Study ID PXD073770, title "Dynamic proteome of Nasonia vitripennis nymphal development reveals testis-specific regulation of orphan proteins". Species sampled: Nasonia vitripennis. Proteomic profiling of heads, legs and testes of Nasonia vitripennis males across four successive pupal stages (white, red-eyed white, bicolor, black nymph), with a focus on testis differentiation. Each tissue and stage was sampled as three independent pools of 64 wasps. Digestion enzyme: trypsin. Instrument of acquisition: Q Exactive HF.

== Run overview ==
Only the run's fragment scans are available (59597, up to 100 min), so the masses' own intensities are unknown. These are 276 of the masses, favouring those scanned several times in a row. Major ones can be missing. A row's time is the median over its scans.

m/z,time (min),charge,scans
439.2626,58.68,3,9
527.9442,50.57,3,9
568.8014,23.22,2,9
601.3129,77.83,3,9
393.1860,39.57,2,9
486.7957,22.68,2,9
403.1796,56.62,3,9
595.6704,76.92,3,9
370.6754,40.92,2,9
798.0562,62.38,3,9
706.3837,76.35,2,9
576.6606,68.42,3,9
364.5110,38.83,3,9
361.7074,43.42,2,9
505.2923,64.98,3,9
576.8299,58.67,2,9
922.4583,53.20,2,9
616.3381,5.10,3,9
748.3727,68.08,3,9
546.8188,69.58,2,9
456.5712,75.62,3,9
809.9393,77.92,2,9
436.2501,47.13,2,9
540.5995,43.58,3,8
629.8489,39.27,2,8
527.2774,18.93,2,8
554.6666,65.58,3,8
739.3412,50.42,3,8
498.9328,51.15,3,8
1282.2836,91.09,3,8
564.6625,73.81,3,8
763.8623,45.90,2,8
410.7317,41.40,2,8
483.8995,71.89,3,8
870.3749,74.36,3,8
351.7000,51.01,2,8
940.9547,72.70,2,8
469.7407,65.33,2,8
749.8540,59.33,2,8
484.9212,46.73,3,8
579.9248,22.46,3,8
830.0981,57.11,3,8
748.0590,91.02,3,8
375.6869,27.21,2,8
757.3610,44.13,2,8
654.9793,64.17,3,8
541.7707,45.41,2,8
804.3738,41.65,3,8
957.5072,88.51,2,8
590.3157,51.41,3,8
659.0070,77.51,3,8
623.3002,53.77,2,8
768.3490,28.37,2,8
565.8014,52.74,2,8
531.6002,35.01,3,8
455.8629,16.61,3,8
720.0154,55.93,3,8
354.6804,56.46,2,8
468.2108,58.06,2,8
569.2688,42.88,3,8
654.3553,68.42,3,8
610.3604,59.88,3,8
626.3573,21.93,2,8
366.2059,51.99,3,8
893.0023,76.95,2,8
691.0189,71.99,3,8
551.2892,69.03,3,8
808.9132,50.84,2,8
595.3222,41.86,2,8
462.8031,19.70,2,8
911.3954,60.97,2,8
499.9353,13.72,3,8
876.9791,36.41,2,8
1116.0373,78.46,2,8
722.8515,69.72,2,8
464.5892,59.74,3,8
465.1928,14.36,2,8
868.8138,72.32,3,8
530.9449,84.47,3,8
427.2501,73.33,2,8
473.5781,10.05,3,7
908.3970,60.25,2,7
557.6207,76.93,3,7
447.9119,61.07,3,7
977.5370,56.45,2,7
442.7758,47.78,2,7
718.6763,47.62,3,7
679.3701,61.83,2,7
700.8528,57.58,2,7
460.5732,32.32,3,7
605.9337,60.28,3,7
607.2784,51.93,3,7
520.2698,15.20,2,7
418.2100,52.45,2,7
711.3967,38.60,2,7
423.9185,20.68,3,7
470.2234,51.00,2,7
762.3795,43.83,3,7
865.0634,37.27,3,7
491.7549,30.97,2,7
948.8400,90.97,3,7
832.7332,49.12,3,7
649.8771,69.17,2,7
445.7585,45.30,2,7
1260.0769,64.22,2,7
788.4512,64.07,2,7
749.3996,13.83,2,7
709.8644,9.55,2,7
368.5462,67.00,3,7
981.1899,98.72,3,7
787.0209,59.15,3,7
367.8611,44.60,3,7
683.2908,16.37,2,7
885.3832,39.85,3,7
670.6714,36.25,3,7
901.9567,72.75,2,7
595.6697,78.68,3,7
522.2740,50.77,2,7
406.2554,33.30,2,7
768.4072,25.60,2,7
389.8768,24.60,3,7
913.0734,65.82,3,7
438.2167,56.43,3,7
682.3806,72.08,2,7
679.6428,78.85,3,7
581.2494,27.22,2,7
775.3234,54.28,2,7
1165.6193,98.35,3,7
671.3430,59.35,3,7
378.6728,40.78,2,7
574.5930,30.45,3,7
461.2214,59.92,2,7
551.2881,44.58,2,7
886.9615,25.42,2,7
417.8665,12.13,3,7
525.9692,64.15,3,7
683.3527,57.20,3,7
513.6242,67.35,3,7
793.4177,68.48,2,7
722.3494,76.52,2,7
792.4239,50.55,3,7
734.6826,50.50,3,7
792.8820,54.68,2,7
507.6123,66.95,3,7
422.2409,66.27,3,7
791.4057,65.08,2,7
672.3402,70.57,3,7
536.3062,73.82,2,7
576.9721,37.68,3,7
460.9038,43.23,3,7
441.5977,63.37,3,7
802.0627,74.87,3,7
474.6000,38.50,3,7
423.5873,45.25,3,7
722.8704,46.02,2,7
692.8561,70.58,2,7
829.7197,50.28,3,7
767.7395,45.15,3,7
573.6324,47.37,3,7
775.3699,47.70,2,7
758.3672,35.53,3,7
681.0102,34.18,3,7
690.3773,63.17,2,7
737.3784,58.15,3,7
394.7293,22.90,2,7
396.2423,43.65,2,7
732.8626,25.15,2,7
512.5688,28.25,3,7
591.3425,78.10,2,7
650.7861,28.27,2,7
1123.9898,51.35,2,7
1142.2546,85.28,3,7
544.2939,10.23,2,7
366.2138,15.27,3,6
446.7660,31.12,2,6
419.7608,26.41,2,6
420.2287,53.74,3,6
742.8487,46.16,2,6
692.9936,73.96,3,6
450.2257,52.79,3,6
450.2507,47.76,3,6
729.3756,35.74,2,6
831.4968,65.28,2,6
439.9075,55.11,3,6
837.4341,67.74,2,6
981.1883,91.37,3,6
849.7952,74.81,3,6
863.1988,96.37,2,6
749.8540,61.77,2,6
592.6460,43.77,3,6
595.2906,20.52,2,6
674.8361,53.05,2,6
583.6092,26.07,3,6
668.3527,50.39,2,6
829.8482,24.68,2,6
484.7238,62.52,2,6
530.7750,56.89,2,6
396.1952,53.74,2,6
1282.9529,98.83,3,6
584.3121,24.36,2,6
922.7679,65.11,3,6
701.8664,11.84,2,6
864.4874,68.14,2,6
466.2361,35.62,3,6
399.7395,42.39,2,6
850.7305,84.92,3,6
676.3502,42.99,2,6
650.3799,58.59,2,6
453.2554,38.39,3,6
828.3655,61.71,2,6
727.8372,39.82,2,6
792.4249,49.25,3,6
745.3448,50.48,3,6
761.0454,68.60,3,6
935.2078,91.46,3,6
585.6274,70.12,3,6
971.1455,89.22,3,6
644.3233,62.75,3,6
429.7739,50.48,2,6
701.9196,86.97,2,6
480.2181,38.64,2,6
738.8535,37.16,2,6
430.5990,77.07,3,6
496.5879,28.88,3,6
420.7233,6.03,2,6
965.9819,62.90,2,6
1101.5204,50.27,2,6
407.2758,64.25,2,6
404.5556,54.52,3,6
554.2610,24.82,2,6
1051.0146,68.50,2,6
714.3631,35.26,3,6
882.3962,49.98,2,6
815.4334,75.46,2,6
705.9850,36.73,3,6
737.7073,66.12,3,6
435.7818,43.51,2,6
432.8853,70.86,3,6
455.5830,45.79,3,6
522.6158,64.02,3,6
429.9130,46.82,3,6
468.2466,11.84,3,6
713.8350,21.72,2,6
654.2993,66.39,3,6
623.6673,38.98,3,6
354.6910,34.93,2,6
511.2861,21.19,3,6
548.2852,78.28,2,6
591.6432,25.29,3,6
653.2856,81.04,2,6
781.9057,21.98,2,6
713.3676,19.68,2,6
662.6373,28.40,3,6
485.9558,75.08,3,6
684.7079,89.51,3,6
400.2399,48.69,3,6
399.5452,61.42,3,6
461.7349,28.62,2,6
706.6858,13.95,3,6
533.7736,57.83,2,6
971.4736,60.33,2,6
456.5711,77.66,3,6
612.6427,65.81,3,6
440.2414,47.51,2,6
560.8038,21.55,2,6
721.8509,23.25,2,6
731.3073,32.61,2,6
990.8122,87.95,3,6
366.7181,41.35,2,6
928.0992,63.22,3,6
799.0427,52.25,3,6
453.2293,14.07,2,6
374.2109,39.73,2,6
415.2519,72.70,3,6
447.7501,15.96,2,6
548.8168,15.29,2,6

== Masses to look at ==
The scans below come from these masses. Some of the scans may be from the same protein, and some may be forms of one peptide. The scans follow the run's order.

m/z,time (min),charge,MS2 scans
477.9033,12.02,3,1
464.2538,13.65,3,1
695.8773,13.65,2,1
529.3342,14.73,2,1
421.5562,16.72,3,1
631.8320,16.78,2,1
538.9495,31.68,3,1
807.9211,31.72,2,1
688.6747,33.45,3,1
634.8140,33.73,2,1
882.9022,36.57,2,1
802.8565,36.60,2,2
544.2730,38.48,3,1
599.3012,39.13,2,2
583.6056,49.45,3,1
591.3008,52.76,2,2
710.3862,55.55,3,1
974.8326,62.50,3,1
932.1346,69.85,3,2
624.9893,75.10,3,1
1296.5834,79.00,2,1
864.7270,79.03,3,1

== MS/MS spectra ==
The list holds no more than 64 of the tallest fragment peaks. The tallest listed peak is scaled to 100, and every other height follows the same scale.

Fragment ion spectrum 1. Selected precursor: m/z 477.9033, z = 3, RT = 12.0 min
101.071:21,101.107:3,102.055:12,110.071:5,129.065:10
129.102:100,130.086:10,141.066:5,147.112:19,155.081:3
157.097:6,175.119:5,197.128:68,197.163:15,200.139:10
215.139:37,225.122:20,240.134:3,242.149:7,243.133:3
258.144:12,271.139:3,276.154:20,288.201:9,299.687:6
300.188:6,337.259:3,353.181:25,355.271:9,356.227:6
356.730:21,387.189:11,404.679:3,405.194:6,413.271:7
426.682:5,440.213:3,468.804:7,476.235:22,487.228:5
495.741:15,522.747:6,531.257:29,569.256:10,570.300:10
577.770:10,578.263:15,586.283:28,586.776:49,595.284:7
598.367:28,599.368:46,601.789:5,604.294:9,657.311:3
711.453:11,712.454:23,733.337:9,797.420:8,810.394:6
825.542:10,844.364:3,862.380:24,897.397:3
Sequence: ELQAKEEQAEEK
Probability: 99%
Source protein: Myosin heavy chain, non-muscle (A0A7M7PWB7)
Fragment ions: 147.112 y1 | 276.154 y2 | 405.194 y3 | 476.235 y4 | 604.294 y5 | 733.337 y6 | 862.380 y7 | 495.741 y8^2 | 531.257 y9^2 | 595.284 y10^2 | 243.133 b2 | 129.102 y1-H2O | 130.086 y1-NH3 | 258.144 y2-H2O | 387.189 y3-H2O | 586.283 y5-H2O | 844.364 y7-H2O | 487.228 y8-NH3^2 | 522.747 y9-NH3^2 | 586.776 y10-NH3^2 | 225.122 b2-H2O | 353.181 b3-H2O | 810.394 b7-H2O | 102.055 a1 | 215.139 a2 | 200.139 int. AK | 242.149 int. LQ | 101.071 imm. Q | 101.107 imm. K

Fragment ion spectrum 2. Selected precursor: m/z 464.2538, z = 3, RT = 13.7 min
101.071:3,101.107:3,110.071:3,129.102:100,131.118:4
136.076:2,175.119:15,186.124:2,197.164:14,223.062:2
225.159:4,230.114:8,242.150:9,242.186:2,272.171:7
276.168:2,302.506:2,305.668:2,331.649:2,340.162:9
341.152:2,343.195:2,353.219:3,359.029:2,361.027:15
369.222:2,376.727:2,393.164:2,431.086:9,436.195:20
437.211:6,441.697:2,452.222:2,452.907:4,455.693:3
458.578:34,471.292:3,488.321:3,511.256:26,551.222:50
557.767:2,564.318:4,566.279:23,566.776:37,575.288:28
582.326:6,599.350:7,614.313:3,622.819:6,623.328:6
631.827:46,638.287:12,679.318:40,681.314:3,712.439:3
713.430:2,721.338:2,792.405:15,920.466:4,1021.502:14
Sequence: KLQTQIKDC(cam)TR
Probability: 99%
Source protein: Myosin heavy chain, non-muscle (A0A7M7PWB7)
Fragment ions: 175.119 y1 | 276.168 y2 | 436.195 y3 | 551.222 y4 | 679.318 y5 | 340.162 y5^2 | 792.405 y6 | 920.466 y7 | 1021.502 y8 | 511.256 y8^2 | 575.288 y9^2 | 631.827 y10^2 | 242.186 b2 | 471.292 b4 | 599.350 b5 | 712.439 b6 | 331.649 y5-NH3^2 | 452.222 y7-NH3^2 | 566.279 y9-H2O^2 | 566.776 y9-NH3^2 | 622.819 y10-H2O^2 | 225.159 b2-NH3 | 353.219 b3-NH3 | 582.326 b5-NH3 | 101.107 a1 | 458.578 prec-NH3^3 | 230.114 int. QT | 242.150 int. LQ | 343.195 int. LQT | 101.071 imm. Q

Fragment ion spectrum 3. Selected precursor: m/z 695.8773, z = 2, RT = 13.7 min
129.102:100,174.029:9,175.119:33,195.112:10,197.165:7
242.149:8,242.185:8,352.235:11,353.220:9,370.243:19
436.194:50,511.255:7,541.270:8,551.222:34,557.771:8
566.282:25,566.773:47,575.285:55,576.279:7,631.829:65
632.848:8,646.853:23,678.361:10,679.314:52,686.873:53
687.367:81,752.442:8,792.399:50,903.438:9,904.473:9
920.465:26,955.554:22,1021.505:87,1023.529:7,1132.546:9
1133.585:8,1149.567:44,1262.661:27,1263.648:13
Same neutral mass as scan 2, at another charge and at about the same time. The peaks in common include scan 2's y4, y5, y6, y7, y8, y8^2, y9^2 and y10^2.
Sequence: KLQTQIKDC(cam)TR
Probability: 99%
Source protein: Myosin heavy chain, non-muscle (A0A7M7PWB7)
Fragment ions: 175.119 y1 | 436.194 y3 | 551.222 y4 | 679.314 y5 | 792.399 y6 | 920.465 y7 | 1021.505 y8 | 511.255 y8^2 | 1149.567 y9 | 575.285 y9^2 | 1262.661 y10 | 631.829 y10^2 | 242.185 b2 | 370.243 b3 | 955.554 b8 | 903.438 y7-NH3 | 1132.546 y9-NH3 | 566.282 y9-H2O^2 | 566.773 y9-NH3^2 | 352.235 b3-H2O | 353.220 b3-NH3 | 686.873 prec-H2O^2 | 687.367 prec-NH3^2 | 242.149 int. LQ

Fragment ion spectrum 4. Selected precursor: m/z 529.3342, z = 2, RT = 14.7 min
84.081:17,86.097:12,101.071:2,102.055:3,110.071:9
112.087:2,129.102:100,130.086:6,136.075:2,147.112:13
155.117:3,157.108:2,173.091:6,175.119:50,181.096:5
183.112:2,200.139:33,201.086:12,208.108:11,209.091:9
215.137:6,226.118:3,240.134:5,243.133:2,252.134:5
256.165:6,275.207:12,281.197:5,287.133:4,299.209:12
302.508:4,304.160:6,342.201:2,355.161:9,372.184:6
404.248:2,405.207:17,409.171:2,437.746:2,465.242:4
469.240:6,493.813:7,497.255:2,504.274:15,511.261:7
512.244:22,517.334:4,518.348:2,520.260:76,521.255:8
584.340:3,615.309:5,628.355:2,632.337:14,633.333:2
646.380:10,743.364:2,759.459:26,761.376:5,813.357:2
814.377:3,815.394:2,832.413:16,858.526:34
Sequence: AKVIELEKK
Probability: 99%
Source protein: Myosin heavy chain, non-muscle (A0A7M7PWB7)
Fragment ions: 147.112 y1 | 275.207 y2 | 404.248 y3 | 517.334 y4 | 646.380 y5 | 759.459 y6 | 858.526 y7 | 493.813 y8^2 | 200.139 b2 | 299.209 b3 | 129.102 y1-H2O | 130.086 y1-NH3 | 183.112 b2-NH3 | 281.197 b3-H2O | 342.201 int. VIE | 84.081 imm. K-NH3 | 86.097 imm. L/I | 102.055 imm. E

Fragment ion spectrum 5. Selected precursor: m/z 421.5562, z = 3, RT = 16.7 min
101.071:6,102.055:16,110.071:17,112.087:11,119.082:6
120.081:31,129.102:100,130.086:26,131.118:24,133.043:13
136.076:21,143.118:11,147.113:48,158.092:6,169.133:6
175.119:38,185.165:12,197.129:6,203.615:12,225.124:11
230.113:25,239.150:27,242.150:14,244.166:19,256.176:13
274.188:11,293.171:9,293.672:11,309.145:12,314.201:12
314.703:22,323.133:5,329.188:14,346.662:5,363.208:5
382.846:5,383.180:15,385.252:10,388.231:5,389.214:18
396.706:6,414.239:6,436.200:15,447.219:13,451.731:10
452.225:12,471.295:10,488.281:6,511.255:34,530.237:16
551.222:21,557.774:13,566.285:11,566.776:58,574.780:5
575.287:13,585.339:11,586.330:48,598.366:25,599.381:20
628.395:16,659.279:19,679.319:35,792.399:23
Against scan 2, the neutral mass is about 128.09 Da lighter. Recurring here: scan 2's y1, y3, y4, y5, y6, y8^2 and y9^2.
Sequence: LQTQIKDC(cam)TR
Probability: 99%
Source protein: Myosin heavy chain, non-muscle (A0A7M7PWB7)
Fragment ions: 175.119 y1 | 436.200 y3 | 551.222 y4 | 679.319 y5 | 792.399 y6 | 396.706 y6^2 | 511.255 y8^2 | 575.287 y9^2 | 242.150 b2 | 414.239 b7^2 | 158.092 y1-NH3 | 451.731 y7-H2O^2 | 452.225 y7-NH3^2 | 566.285 y9-H2O^2 | 566.776 y9-NH3^2 | 225.124 b2-NH3 | 471.295 int. TQIK | 101.071 imm. Q | 112.087 imm. R-NH3 | 133.043 imm. C(cam)

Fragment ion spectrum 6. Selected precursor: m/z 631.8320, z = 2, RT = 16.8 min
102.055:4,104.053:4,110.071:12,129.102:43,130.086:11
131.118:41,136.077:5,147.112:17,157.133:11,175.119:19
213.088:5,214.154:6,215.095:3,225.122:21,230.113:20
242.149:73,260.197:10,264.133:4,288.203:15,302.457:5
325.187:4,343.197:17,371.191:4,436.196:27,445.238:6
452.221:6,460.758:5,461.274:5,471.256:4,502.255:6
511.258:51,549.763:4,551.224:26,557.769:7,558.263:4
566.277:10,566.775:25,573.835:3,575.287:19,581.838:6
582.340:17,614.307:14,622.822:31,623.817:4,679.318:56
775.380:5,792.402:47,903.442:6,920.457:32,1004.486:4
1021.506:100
Same neutral mass as scan 5, in a different charge state and at about the same time. The peaks in common include scan 5's b2, y1, y3, y4, y5, y6, y8^2 and y9^2.
Sequence: LQTQIKDC(cam)TR
Probability: 99%
Source protein: Myosin heavy chain, non-muscle (A0A7M7PWB7)
Fragment ions: 175.119 y1 | 436.196 y3 | 551.224 y4 | 679.318 y5 | 792.402 y6 | 920.457 y7 | 1021.506 y8 | 511.258 y8^2 | 575.287 y9^2 | 242.149 b2 | 343.197 b3 | 471.256 b4 | 775.380 y6-NH3 | 903.442 y7-NH3 | 452.221 y7-NH3^2 | 1004.486 y8-NH3 | 502.255 y8-H2O^2 | 566.277 y9-H2O^2 | 566.775 y9-NH3^2 | 225.122 b2-NH3 | 325.187 b3-H2O | 214.154 a2 | 622.822 prec-H2O^2 | 230.113 int. QT

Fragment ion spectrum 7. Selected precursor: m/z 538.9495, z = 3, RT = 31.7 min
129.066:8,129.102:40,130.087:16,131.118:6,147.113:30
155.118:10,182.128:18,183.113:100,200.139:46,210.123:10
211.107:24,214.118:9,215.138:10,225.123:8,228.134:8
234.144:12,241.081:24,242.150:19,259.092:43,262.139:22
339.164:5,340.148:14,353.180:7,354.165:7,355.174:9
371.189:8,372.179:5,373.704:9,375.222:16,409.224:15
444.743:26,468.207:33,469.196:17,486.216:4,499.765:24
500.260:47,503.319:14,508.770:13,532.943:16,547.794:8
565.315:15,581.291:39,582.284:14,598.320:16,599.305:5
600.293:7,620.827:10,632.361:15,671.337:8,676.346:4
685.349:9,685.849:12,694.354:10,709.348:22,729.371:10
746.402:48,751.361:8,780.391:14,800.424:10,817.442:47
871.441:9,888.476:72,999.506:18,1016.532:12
Sequence: QVEELQAANEKLDK
Probability: 99%
Source protein: Myosin heavy chain, non-muscle (A0A7M7PWB7)
Fragment ions: 147.113 y1 | 262.139 y2 | 375.222 y3 | 503.319 y4 | 632.361 y5 | 746.402 y6 | 373.704 y6^2 | 817.442 y7 | 409.224 y7^2 | 888.476 y8 | 444.743 y8^2 | 1016.532 y9 | 508.770 y9^2 | 565.315 y10^2 | 694.354 y12^2 | 228.134 b2 | 486.216 b4 | 599.305 b5 | 129.102 y1-H2O | 130.087 y1-NH3 | 729.371 y6-NH3 | 800.424 y7-NH3 | 871.441 y8-NH3 | 999.506 y9-NH3 | 499.765 y9-H2O^2 | 500.260 y9-NH3^2 | 620.827 y11-H2O^2 | 685.349 y12-H2O^2 | 685.849 y12-NH3^2 | 210.123 b2-H2O | 211.107 b2-NH3 | 339.164 b3-H2O | 340.148 b3-NH3 | 468.207 b4-H2O | 469.196 b4-NH3 | 581.291 b5-H2O | 582.284 b5-NH3 | 709.348 b6-H2O | 780.391 b7-H2O | 200.139 a2 | 532.943 prec-H2O^3 | 241.081 int. EE-H2O | 242.150 int. LQ | 259.092 int. EE | 353.180 int. ELQ-H2O | 371.189 int. ELQ

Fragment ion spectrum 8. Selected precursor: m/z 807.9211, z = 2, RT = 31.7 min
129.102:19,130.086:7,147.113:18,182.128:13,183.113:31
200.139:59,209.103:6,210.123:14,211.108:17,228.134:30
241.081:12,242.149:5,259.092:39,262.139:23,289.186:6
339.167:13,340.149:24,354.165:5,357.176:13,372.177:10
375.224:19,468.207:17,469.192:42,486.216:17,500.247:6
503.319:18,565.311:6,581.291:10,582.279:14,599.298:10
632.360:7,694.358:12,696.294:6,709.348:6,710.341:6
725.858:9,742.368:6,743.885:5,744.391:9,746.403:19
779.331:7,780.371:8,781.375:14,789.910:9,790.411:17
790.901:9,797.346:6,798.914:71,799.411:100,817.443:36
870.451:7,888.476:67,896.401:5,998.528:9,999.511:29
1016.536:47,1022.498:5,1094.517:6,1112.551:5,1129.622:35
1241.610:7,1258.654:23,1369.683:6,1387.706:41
The same neutral mass as scan 7, in a different charge state and at about the same time. The peaks in common include scan 7's y4, y5, y6, y7, y8, y9, y10^2 and y12^2.
Sequence: QVEELQAANEKLDK
Probability: 99%
Source protein: Myosin heavy chain, non-muscle (A0A7M7PWB7)
Fragment ions: 147.113 y1 | 262.139 y2 | 375.224 y3 | 503.319 y4 | 632.360 y5 | 746.403 y6 | 817.443 y7 | 888.476 y8 | 1016.536 y9 | 1129.622 y10 | 565.311 y10^2 | 1258.654 y11 | 1387.706 y12 | 694.358 y12^2 | 743.885 y13^2 | 228.134 b2 | 357.176 b3 | 486.216 b4 | 599.298 b5 | 129.102 y1-H2O | 130.086 y1-NH3 | 998.528 y9-H2O | 999.511 y9-NH3 | 1369.683 y12-H2O | 210.123 b2-H2O | 211.108 b2-NH3 | 339.167 b3-H2O | 340.149 b3-NH3 | 468.207 b4-H2O | 469.192 b4-NH3 | 581.291 b5-H2O | 582.279 b5-NH3 | 709.348 b6-H2O | 710.341 b6-NH3 | 781.375 b7-NH3 | 1094.517 b10-H2O | 725.858 b13-H2O^2 | 200.139 a2 | 798.914 prec-H2O^2 | 799.411 prec-NH3^2 | 241.081 int. EE-H2O | 242.149 int. LQ | 259.092 int. EE | 354.165 int. EEL-H2O | 372.177 int. EEL | 744.391 y13^2 iso1

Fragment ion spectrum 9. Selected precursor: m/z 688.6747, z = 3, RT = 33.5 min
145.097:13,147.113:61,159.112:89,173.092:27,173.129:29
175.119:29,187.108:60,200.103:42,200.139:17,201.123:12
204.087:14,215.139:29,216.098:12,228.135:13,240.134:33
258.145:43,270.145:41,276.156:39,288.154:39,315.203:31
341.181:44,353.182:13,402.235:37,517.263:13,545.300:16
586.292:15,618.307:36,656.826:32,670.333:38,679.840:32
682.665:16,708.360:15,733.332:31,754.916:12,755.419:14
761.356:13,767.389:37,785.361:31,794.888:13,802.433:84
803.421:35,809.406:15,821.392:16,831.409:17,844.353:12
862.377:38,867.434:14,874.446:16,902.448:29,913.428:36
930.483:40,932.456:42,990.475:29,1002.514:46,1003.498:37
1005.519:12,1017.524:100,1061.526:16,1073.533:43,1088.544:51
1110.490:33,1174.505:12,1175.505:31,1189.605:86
Sequence: AQFERELQAKEEQAEEK picked at isotope +1
Probability: 99%
Source protein: Myosin heavy chain, non-muscle (A0A7M7PWB7)
Fragment ions: 147.113 y1 | 276.156 y2 | 733.332 y6 | 862.377 y7 | 990.475 y8 | 932.456 y15^2 | 200.103 b2 | 761.356 b6 | 874.446 b7 | 1002.514 b8 | 1073.533 b9 | 258.145 y2-H2O | 821.392 b14-NH3^2 | 682.665 prec-NH3^3

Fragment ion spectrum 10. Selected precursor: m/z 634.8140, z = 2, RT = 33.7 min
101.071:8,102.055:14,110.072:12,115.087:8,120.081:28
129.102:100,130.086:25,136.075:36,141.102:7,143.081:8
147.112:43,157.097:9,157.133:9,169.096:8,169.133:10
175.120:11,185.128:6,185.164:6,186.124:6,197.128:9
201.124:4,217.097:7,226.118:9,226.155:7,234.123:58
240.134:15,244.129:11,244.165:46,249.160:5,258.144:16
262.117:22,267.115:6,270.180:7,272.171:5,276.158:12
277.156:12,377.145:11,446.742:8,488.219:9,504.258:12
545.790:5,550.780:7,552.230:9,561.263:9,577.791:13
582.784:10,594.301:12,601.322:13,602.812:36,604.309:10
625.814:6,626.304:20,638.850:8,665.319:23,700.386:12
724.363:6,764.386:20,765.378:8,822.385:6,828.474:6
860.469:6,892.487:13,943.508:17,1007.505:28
Sequence: NFDKVLM(ox)EEK
Probability: 99%
Source protein: Myosin heavy chain, non-muscle (A0A7M7PWB7)
Fragment ions: 147.112 y1 | 276.158 y2 | 552.230 y4 | 665.319 y5 | 764.386 y6 | 892.487 y7 | 446.742 y7^2 | 1007.505 y8 | 504.258 y8^2 | 577.791 y9^2 | 262.117 b2 | 377.145 b3 | 604.309 b5 | 129.102 y1-H2O | 130.086 y1-NH3 | 258.144 y2-H2O | 601.322 y5-CH4SO | 700.386 y6-CH4SO | 943.508 y8-CH4SO | 545.790 y9-CH4SO^2 | 488.219 b4-NH3 | 234.123 a2 | 602.812 prec-CH4SO^2 | 625.814 prec-H2O^2 | 626.304 prec-NH3^2 | 244.129 int. DK | 102.055 imm. E | 120.081 imm. F

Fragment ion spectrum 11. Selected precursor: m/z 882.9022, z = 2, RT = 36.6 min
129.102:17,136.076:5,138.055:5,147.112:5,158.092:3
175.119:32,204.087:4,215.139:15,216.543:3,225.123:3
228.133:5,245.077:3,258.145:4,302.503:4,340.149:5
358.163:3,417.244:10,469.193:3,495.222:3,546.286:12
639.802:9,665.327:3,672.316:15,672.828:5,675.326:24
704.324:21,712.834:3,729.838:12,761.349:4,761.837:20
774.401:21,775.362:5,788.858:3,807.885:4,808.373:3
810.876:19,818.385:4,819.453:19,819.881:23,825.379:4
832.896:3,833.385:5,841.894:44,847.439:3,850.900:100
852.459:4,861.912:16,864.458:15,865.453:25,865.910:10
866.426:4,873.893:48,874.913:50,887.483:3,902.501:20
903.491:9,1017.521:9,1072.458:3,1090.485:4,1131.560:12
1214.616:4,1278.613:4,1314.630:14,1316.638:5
Sequence: ELDEM(ox)NDKVEELER
Probability: 99%
Source protein: Myosin heavy chain, non-muscle (A0A7M7PWB7)
Fragment ions: 175.119 y1 | 417.244 y3 | 546.286 y4 | 675.326 y5 | 774.401 y6 | 902.501 y7 | 1017.521 y8 | 1131.560 y9 | 1278.613 y10 | 639.802 y10^2 | 704.324 y11^2 | 761.837 y12^2 | 818.385 y13^2 | 358.163 b3 | 1090.485 b9 | 158.092 y1-NH3 | 729.838 y12-CH4SO^2 | 225.123 b2-H2O | 340.149 b3-H2O | 469.193 b4-H2O | 1072.458 b9-H2O | 215.139 a2 | 850.900 prec-CH4SO^2 | 873.893 prec-H2O^2

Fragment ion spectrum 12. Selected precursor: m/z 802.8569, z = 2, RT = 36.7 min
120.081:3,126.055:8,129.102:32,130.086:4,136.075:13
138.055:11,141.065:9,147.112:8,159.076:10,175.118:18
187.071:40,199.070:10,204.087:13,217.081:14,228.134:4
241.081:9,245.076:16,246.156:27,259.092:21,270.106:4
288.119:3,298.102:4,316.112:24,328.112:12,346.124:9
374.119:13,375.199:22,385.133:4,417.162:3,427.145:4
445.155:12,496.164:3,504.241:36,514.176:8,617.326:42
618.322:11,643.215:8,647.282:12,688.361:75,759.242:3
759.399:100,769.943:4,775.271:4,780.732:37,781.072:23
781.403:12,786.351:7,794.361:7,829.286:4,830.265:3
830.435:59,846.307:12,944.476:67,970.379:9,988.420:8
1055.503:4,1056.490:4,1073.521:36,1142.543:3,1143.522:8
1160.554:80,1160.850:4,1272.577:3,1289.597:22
Sequence: ADEESENAAALEEAR
Probability: 99%
Source protein: Myosin heavy chain, non-muscle (A0A7M7PWB7)
Fragment ions: 175.118 y1 | 246.156 y2 | 375.199 y3 | 504.241 y4 | 617.326 y5 | 688.361 y6 | 759.399 y7 | 830.435 y8 | 944.476 y9 | 1073.521 y10 | 1160.554 y11 | 1289.597 y12 | 187.071 b2 | 316.112 b3 | 445.155 b4 | 775.271 b7 | 846.307 b8 | 1055.503 y10-H2O | 1056.490 y10-NH3 | 1142.543 y11-H2O | 1143.522 y11-NH3 | 1272.577 y12-NH3 | 298.102 b3-H2O | 427.145 b4-H2O | 514.176 b5-H2O | 643.215 b6-H2O | 829.286 b8-NH3 | 970.379 b10-H2O | 159.076 a2 | 288.119 a3 | 417.162 a4 | 199.070 int. ES-H2O | 217.081 int. ES | 241.081 int. EE-H2O | 245.076 int. DE | 259.092 int. EE | 328.112 int. EES-H2O | 346.124 int. EES | 374.119 int. DEE

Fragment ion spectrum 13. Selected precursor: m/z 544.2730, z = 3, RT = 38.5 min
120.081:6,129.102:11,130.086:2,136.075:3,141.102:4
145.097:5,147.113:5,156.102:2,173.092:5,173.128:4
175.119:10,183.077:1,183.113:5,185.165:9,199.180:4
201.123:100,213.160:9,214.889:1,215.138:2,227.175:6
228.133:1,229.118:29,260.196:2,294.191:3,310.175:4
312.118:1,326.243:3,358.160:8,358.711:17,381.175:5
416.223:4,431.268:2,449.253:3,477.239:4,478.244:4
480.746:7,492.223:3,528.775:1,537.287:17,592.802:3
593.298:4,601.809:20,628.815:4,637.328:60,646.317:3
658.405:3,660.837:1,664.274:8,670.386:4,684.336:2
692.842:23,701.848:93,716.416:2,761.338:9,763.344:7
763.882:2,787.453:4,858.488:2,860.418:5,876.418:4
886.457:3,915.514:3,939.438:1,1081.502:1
Sequence: DLEAELEDERKQR
Probability: 99%
Source protein: Myosin heavy chain, non-muscle (A0A7M7PWB7)
Fragment ions: 175.119 y1 | 431.268 y3 | 294.191 y4^2 | 716.416 y5 | 358.711 y5^2 | 416.223 y6^2 | 480.746 y7^2 | 537.287 y8^2 | 601.809 y9^2 | 637.328 y10^2 | 701.848 y11^2 | 229.118 b2 | 358.160 b3 | 528.775 y8-NH3^2 | 592.802 y9-H2O^2 | 593.298 y9-NH3^2 | 628.815 y10-NH3^2 | 692.842 y11-H2O^2 | 201.123 a2

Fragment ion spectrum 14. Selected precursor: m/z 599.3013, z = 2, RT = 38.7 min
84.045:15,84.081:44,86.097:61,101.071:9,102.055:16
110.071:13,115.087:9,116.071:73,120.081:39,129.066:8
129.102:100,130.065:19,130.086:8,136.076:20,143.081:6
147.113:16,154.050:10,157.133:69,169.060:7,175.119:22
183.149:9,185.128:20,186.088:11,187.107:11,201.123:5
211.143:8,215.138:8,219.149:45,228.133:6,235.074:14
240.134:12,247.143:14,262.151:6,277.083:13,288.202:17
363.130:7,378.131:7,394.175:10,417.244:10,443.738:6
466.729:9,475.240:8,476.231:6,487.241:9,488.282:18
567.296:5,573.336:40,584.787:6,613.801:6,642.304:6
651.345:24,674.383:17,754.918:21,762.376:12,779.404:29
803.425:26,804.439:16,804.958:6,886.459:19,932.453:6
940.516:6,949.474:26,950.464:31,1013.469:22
Sequence: AISM(ox)QYAELR
Probability: 99%
Source protein: Myosin heavy chain, non-muscle (A0A7M7PWB7)
Fragment ions: 175.119 y1 | 288.202 y2 | 417.244 y3 | 488.282 y4 | 651.345 y5 | 779.404 y6 | 1013.469 y8 | 185.128 b2 | 762.376 y6-NH3 | 949.474 y8-CH4SO | 157.133 a2 | 567.296 prec-CH4SO^2 | 363.130 int. SM(ox)Q | 84.045 imm. E-H2O | 86.097 imm. L/I | 101.071 imm. Q | 102.055 imm. E | 136.076 imm. Y

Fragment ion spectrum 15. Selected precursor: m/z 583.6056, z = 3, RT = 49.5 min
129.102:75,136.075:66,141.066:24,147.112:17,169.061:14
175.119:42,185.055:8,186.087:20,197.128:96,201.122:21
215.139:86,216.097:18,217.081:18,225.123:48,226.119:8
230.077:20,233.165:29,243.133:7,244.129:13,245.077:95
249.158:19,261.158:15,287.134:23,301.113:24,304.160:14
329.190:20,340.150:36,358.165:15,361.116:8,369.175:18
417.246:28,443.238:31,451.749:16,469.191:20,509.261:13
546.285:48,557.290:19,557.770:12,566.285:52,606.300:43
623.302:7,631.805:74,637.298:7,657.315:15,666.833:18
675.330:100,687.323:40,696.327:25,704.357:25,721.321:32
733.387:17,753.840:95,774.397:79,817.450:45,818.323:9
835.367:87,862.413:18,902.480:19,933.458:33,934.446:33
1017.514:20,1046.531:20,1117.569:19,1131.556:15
Compared with scan 11, this peptide measures about 15.99 Da lighter. Shared peaks include scan 11's y1, y3, y4, y5, y6, y7, y8 and y9. Shifted by that mass, divided by the ion's charge: scan 11's y10^2 to 631.805, y11^2 to 696.327, y12^2 to 753.840.
Sequence: ELDEMNDKVEELER
Probability: 99%
Source protein: Myosin heavy chain, non-muscle (A0A7M7PWB7)
Fragment ions: 175.119 y1 | 304.160 y2 | 417.246 y3 | 546.285 y4 | 675.330 y5 | 774.397 y6 | 902.480 y7 | 451.749 y7^2 | 1017.514 y8 | 509.261 y8^2 | 1131.556 y9 | 566.285 y9^2 | 631.805 y10^2 | 696.327 y11^2 | 753.840 y12^2 | 243.133 b2 | 358.165 b3 | 287.134 y2-NH3 | 657.315 y5-H2O | 443.238 y7-NH3^2 | 557.770 y9-NH3^2 | 687.323 y11-H2O^2 | 225.123 b2-H2O | 340.150 b3-H2O | 469.191 b4-H2O | 215.139 a2 | 217.081 int. DE-CO | 230.077 int. ND | 244.129 int. DK | 245.077 int. DE | 361.116 int. MND
Further peaks fit a co-eluting peptide: ANDLSQALAEEEEKAK, charge 3, m/z 582.62; its peaks: 147.112 y1 | 186.087 b2 | 301.113 b3 | 862.413 y7 | 1046.531 y9 | 1117.569 y10

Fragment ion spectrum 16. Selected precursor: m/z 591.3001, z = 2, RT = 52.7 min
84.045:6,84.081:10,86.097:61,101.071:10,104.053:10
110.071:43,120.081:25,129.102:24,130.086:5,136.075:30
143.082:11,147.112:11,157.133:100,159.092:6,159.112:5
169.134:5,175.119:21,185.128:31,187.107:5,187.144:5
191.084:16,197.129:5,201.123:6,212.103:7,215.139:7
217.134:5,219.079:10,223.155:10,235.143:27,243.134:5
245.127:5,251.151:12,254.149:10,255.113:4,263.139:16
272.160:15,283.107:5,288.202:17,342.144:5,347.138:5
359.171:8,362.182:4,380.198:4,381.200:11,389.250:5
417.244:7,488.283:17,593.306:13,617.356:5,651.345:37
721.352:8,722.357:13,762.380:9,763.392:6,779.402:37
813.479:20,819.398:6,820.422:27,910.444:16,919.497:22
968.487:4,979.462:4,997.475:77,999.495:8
Relative to scan 14, the neutral mass is about 16.00 Da lighter. The peaks in common include scan 14's b2, y1, y2, y3, y4, y5 and y6. Shifted by that mass: scan 14's y8 to 997.475.
Sequence: AISMQYAELR
Probability: 99%
Source protein: Myosin heavy chain, non-muscle (A0A7M7PWB7)
Fragment ions: 175.119 y1 | 288.202 y2 | 417.244 y3 | 488.283 y4 | 651.345 y5 | 779.402 y6 | 910.444 y7 | 997.475 y8 | 185.128 b2 | 272.160 b3 | 762.380 y6-NH3 | 381.200 y6-H2O^2 | 979.462 y8-H2O | 254.149 b3-H2O | 157.133 a2 | 191.084 int. SM-CO | 201.123 int. IS | 215.139 int. EL-CO | 219.079 int. SM | 243.134 int. EL | 347.138 int. SMQ | 84.045 imm. E-H2O | 86.097 imm. L/I | 101.071 imm. Q | 104.053 imm. M | 136.075 imm. Y
Further peaks fit a co-eluting peptide: HLEINPDHPVIDTLR, charge 3, m/z 590.32; its peaks: 251.151 b2 | 389.250 y3 | 617.356 y5 | 813.479 y7 | 819.398 b7

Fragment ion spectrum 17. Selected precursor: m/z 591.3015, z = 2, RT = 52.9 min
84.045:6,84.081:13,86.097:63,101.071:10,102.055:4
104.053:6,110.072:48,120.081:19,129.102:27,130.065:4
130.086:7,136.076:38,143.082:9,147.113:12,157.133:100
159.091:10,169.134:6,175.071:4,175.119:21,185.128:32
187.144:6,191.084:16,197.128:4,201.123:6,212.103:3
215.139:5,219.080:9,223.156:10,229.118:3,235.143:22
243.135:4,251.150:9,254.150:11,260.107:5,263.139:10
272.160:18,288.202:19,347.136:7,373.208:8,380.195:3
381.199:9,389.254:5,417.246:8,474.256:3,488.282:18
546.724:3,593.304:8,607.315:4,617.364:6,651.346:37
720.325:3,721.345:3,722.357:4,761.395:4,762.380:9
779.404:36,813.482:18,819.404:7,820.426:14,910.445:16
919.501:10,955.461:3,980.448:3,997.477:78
Same precursor as scan 16 and at about the same time. Shared peaks include that scan's y1, y2, y3, y4, y5, y6, y7 and y8.
Sequence: AISMQYAELR
Probability: 99%
Source protein: Myosin heavy chain, non-muscle (A0A7M7PWB7)
Fragment ions: 175.119 y1 | 288.202 y2 | 417.246 y3 | 488.282 y4 | 651.346 y5 | 779.404 y6 | 910.445 y7 | 997.477 y8 | 185.128 b2 | 272.160 b3 | 761.395 y6-H2O | 762.380 y6-NH3 | 381.199 y6-H2O^2 | 980.448 y8-NH3 | 254.150 b3-H2O | 157.133 a2 | 191.084 int. SM-CO | 201.123 int. IS | 215.139 int. EL-CO | 219.080 int. SM | 243.135 int. EL | 260.107 int. MQ | 347.136 int. SMQ | 84.045 imm. E-H2O | 86.097 imm. L/I | 101.071 imm. Q | 102.055 imm. E | 104.053 imm. M | 136.076 imm. Y
Further peaks fit a co-eluting peptide: HLEINPDHPVIDTLR, charge 3, m/z 590.32; its peaks: 251.150 b2 | 380.195 b3 | 389.254 y3 | 617.364 y5 | 813.482 y7 | 819.404 b7

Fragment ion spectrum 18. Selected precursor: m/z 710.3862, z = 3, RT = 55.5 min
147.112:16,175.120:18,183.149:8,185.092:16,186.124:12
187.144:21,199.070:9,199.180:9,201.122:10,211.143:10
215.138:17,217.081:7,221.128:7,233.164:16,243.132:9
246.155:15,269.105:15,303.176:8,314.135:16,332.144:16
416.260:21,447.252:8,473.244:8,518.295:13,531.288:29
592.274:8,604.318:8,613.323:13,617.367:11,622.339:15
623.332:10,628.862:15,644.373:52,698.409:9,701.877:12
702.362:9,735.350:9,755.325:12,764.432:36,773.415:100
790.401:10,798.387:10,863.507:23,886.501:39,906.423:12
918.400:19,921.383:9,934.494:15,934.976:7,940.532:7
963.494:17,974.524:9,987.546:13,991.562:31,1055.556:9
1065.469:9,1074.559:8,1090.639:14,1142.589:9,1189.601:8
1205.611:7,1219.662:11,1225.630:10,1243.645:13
Sequence: KKIQAELEDSTIELDLQR
Probability: 99%
Source protein: Myosin heavy chain, non-muscle (A0A7M7PWB7)
Fragment ions: 175.120 y1 | 303.176 y2 | 416.260 y3 | 531.288 y4 | 644.373 y5 | 773.415 y6 | 886.501 y7 | 987.546 y8 | 1074.559 y9 | 1189.601 y10 | 698.409 b6 | 940.532 b8 | 1055.556 b9 | 1142.589 b10 | 1243.645 b11 | 622.339 b11^2 | 1225.630 b11-H2O | 613.323 b11-H2O^2

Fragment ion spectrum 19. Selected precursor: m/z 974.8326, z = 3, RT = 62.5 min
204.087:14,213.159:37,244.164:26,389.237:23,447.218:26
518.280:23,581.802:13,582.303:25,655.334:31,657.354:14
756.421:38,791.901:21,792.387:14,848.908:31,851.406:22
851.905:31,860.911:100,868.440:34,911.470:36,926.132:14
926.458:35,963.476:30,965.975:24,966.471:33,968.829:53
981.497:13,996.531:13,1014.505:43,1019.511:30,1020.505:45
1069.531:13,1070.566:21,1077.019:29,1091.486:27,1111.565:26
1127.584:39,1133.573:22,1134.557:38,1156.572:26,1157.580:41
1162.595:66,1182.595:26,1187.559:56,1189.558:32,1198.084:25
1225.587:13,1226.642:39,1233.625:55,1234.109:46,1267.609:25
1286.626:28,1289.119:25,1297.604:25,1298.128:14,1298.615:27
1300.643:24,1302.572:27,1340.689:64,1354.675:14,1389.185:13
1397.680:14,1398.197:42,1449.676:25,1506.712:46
Sequence: KSLQAELDELVNNQGTADKNVHELEK
Probability: 99%
Source protein: Myosin heavy chain, non-muscle (A0A7M7PWB7)
Fragment ions: 389.237 y3 | 518.280 y4 | 655.334 y5 | 868.440 y7 | 996.531 y8 | 1111.565 y9 | 1182.595 y10 | 848.908 y15^2 | 1019.511 y18^2 | 1077.019 y19^2 | 1133.573 y20^2 | 1198.084 y21^2 | 1233.625 y22^2 | 1297.604 y23^2 | 1397.680 y25^2 | 657.354 b6 | 1014.505 b9 | 1127.584 b10 | 1226.642 b11 | 1340.689 b12 | 791.901 b14^2 | 1134.557 b21^2 | 1267.609 b23^2 | 851.406 y7-NH3 | 1189.558 y21-NH3^2 | 1289.119 y23-NH3^2 | 1389.185 y25-NH3^2 | 968.829 prec-H2O^3 | 213.159 int. LV

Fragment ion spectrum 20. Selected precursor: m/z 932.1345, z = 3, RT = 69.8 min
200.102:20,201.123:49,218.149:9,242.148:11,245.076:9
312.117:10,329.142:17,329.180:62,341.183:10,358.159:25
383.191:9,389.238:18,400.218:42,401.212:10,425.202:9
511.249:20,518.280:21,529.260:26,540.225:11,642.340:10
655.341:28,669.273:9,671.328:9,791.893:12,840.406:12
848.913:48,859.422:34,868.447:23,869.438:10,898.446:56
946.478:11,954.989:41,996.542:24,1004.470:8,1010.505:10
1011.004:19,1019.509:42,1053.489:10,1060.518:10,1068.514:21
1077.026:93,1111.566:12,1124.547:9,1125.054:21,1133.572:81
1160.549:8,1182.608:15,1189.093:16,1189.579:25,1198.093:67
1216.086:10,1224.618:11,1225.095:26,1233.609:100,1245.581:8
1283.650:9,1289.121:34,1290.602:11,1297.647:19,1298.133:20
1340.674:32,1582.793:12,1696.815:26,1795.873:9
Against scan 19, this peptide measures about 128.09 Da lighter. The peaks in common include that scan's y9, y10, y15^2, y18^2, y19^2, y20^2, y21^2 and y22^2. Moved by the same mass: that scan's b6 to 529.260 (b5 here).
Sequence: SLQAELDELVNNQGTADKNVHELEK
Probability: 99%
Source protein: Myosin heavy chain, non-muscle (A0A7M7PWB7)
Fragment ions: 389.238 y3 | 518.280 y4 | 655.341 y5 | 868.447 y7 | 996.542 y8 | 1111.566 y9 | 1182.608 y10 | 1283.650 y11 | 1340.674 y12 | 1582.793 y14 | 791.893 y14^2 | 1696.815 y15 | 848.913 y15^2 | 1795.873 y16 | 898.446 y16^2 | 954.989 y17^2 | 1019.509 y18^2 | 1077.026 y19^2 | 1133.572 y20^2 | 1198.093 y21^2 | 1233.609 y22^2 | 1297.647 y23^2 | 201.123 b2 | 329.180 b3 | 400.218 b4 | 529.260 b5 | 642.340 b6 | 840.406 y15-NH3^2 | 946.478 y17-NH3^2 | 1010.505 y18-H2O^2 | 1011.004 y18-NH3^2 | 1068.514 y19-NH3^2 | 1124.547 y20-H2O^2 | 1125.054 y20-NH3^2 | 1189.093 y21-H2O^2 | 1189.579 y21-NH3^2 | 1225.095 y22-NH3^2 | 1289.121 y23-NH3^2 | 383.191 b4-NH3 | 511.249 b5-H2O | 200.102 int. QA | 242.148 int. LQ | 245.076 int. DE | 329.142 int. QAE | 358.159 int. ELD

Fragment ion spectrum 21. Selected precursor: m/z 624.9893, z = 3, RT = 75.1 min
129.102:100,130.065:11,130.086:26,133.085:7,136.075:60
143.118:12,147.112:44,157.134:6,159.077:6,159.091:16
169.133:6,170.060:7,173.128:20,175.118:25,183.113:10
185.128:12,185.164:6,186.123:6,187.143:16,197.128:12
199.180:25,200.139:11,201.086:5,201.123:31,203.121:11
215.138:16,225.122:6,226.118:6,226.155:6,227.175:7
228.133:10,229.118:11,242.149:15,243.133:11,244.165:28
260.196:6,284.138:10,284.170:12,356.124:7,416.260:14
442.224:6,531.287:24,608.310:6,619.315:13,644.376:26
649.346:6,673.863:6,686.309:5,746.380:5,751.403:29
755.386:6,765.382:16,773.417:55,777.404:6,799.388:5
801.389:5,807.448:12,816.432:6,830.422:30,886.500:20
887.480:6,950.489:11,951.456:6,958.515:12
Relative to scan 18, the neutral mass is about 256.19 Da lighter. The peaks in common include scan 18's y1, y3, y4, y5, y6 and y7. Moved by the same mass: scan 18's b6 to 442.224 (b4 here).
Sequence: IQAELEDSTIELDLQR
Probability: 99%
Source protein: Myosin heavy chain, non-muscle (A0A7M7PWB7)
Fragment ions: 175.118 y1 | 416.260 y3 | 531.287 y4 | 644.376 y5 | 773.417 y6 | 886.500 y7 | 242.149 b2 | 442.224 b4 | 799.388 b7 | 225.122 b2-NH3 | 619.315 prec-NH3^3

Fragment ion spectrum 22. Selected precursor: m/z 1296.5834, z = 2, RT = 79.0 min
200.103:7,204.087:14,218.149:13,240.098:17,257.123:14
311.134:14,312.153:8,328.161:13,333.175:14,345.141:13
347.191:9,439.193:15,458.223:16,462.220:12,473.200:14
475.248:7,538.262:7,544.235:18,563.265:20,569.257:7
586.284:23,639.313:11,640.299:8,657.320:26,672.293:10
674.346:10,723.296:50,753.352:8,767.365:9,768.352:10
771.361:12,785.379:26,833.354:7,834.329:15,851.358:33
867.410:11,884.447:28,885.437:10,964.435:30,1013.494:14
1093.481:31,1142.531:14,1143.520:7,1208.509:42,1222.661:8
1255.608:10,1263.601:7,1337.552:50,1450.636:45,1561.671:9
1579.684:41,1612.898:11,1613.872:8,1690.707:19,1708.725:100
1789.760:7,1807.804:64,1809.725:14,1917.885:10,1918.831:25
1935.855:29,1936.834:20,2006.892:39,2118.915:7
Sequence: ISEQQAQVEELEDELQC(cam)TEDAK
Probability: 99%
Source protein: Myosin heavy chain, non-muscle (A0A7M7PWB7)
Fragment ions: 218.149 y2 | 333.175 y3 | 462.220 y4 | 563.265 y5 | 723.296 y6 | 851.358 y7 | 964.435 y8 | 1093.481 y9 | 1208.509 y10 | 1337.552 y11 | 1450.636 y12 | 1579.684 y13 | 1708.725 y14 | 1807.804 y15 | 1935.855 y16 | 2006.892 y17 | 458.223 b4 | 586.284 b5 | 657.320 b6 | 785.379 b7 | 884.447 b8 | 1013.494 b9 | 1142.531 b10 | 1255.608 b11 | 833.354 y7-H2O | 834.329 y7-NH3 | 1561.671 y13-H2O | 1690.707 y14-H2O | 1789.760 y15-H2O | 1918.831 y16-NH3 | 312.153 b3-H2O | 569.257 b5-NH3 | 639.313 b6-H2O | 640.299 b6-NH3 | 767.365 b7-H2O | 768.352 b7-NH3 | 867.410 b8-NH3 | 200.103 int. QA | 257.123 int. QQ | 328.161 int. QQA | 345.141 int. SEQ | 473.200 int. SEQQ

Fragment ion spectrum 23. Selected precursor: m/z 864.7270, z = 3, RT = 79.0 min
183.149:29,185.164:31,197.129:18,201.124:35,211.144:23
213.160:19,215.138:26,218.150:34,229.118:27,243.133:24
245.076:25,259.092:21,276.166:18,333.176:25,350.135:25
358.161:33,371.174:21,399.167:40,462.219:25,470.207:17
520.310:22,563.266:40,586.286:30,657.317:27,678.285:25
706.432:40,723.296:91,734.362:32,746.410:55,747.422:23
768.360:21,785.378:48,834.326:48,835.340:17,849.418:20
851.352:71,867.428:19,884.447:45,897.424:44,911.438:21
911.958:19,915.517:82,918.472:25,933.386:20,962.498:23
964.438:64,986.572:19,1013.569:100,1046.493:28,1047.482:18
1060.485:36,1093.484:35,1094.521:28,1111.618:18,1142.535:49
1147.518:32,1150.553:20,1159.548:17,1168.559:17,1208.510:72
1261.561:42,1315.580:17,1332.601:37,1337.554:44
Same neutral mass as scan 22, in a different charge state and at about the same time. Shared peaks include that scan's y4, y5, y6, y7, y8, y9, y10 and y11.
Sequence: ISEQQAQVEELEDELQC(cam)TEDAK
Probability: 99%
Source protein: Myosin heavy chain, non-muscle (A0A7M7PWB7)
Fragment ions: 218.150 y2 | 333.176 y3 | 462.219 y4 | 563.266 y5 | 723.296 y6 | 851.352 y7 | 964.438 y8 | 1093.484 y9 | 1208.510 y10 | 1337.554 y11 | 201.124 b2 | 586.286 b5 | 657.317 b6 | 785.378 b7 | 884.447 b8 | 1142.535 b10 | 834.326 y7-NH3 | 768.360 b7-NH3 | 867.428 b8-NH3 | 358.161 int. VEE

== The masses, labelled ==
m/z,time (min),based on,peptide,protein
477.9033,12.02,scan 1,ELQAKEEQAEEK,"Myosin heavy chain, non-muscle (A0A7M7PWB7)"
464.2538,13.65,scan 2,KLQTQIKDC(cam)TR,"Myosin heavy chain, non-muscle (A0A7M7PWB7)"
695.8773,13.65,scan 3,KLQTQIKDC(cam)TR,"Myosin heavy chain, non-muscle (A0A7M7PWB7)"
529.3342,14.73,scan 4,AKVIELEKK,"Myosin heavy chain, non-muscle (A0A7M7PWB7)"
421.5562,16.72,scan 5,LQTQIKDC(cam)TR,"Myosin heavy chain, non-muscle (A0A7M7PWB7)"
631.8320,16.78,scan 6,LQTQIKDC(cam)TR,"Myosin heavy chain, non-muscle (A0A7M7PWB7)"
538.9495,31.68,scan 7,QVEELQAANEKLDK,"Myosin heavy chain, non-muscle (A0A7M7PWB7)"
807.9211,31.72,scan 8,QVEELQAANEKLDK,"Myosin heavy chain, non-muscle (A0A7M7PWB7)"
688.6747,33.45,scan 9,AQFERELQAKEEQAEEK picked at isotope +1,"Myosin heavy chain, non-muscle (A0A7M7PWB7)"
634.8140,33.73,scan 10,NFDKVLM(ox)EEK,"Myosin heavy chain, non-muscle (A0A7M7PWB7)"
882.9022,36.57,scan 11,ELDEM(ox)NDKVEELER,"Myosin heavy chain, non-muscle (A0A7M7PWB7)"
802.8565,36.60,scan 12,ADEESENAAALEEAR,"Myosin heavy chain, non-muscle (A0A7M7PWB7)"
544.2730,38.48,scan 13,DLEAELEDERKQR,"Myosin heavy chain, non-muscle (A0A7M7PWB7)"
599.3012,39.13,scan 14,AISM(ox)QYAELR,"Myosin heavy chain, non-muscle (A0A7M7PWB7)"
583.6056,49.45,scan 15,ELDEMNDKVEELER,"Myosin heavy chain, non-muscle (A0A7M7PWB7)"
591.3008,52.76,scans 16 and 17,AISMQYAELR,"Myosin heavy chain, non-muscle (A0A7M7PWB7)"
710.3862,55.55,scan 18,KKIQAELEDSTIELDLQR,"Myosin heavy chain, non-muscle (A0A7M7PWB7)"
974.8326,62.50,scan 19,KSLQAELDELVNNQGTADKNVHELEK,"Myosin heavy chain, non-muscle (A0A7M7PWB7)"
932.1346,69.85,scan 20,SLQAELDELVNNQGTADKNVHELEK,"Myosin heavy chain, non-muscle (A0A7M7PWB7)"
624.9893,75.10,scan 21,IQAELEDSTIELDLQR,"Myosin heavy chain, non-muscle (A0A7M7PWB7)"
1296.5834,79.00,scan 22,ISEQQAQVEELEDELQC(cam)TEDAK,"Myosin heavy chain, non-muscle (A0A7M7PWB7)"
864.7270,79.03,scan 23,ISEQQAQVEELEDELQC(cam)TEDAK,"Myosin heavy chain, non-muscle (A0A7M7PWB7)"

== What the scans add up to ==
- Scans 1, 2, 3, 4, 5, 6, 7, 8, 9, 10, 11, 12, 13, 14, 15, 16, 17, 18, 19, 20, 21, 22 and 23: 16 peptides of Myosin heavy chain, non-muscle (A0A7M7PWB7). These scans cover residues 1391-1405, 1418-1431, 1434-1460, 1463-1482, 1502-1515, 1518-1543, 1552-1573, 1585-1601, 1611-1623 and 1660-1670 of its 2009 residues.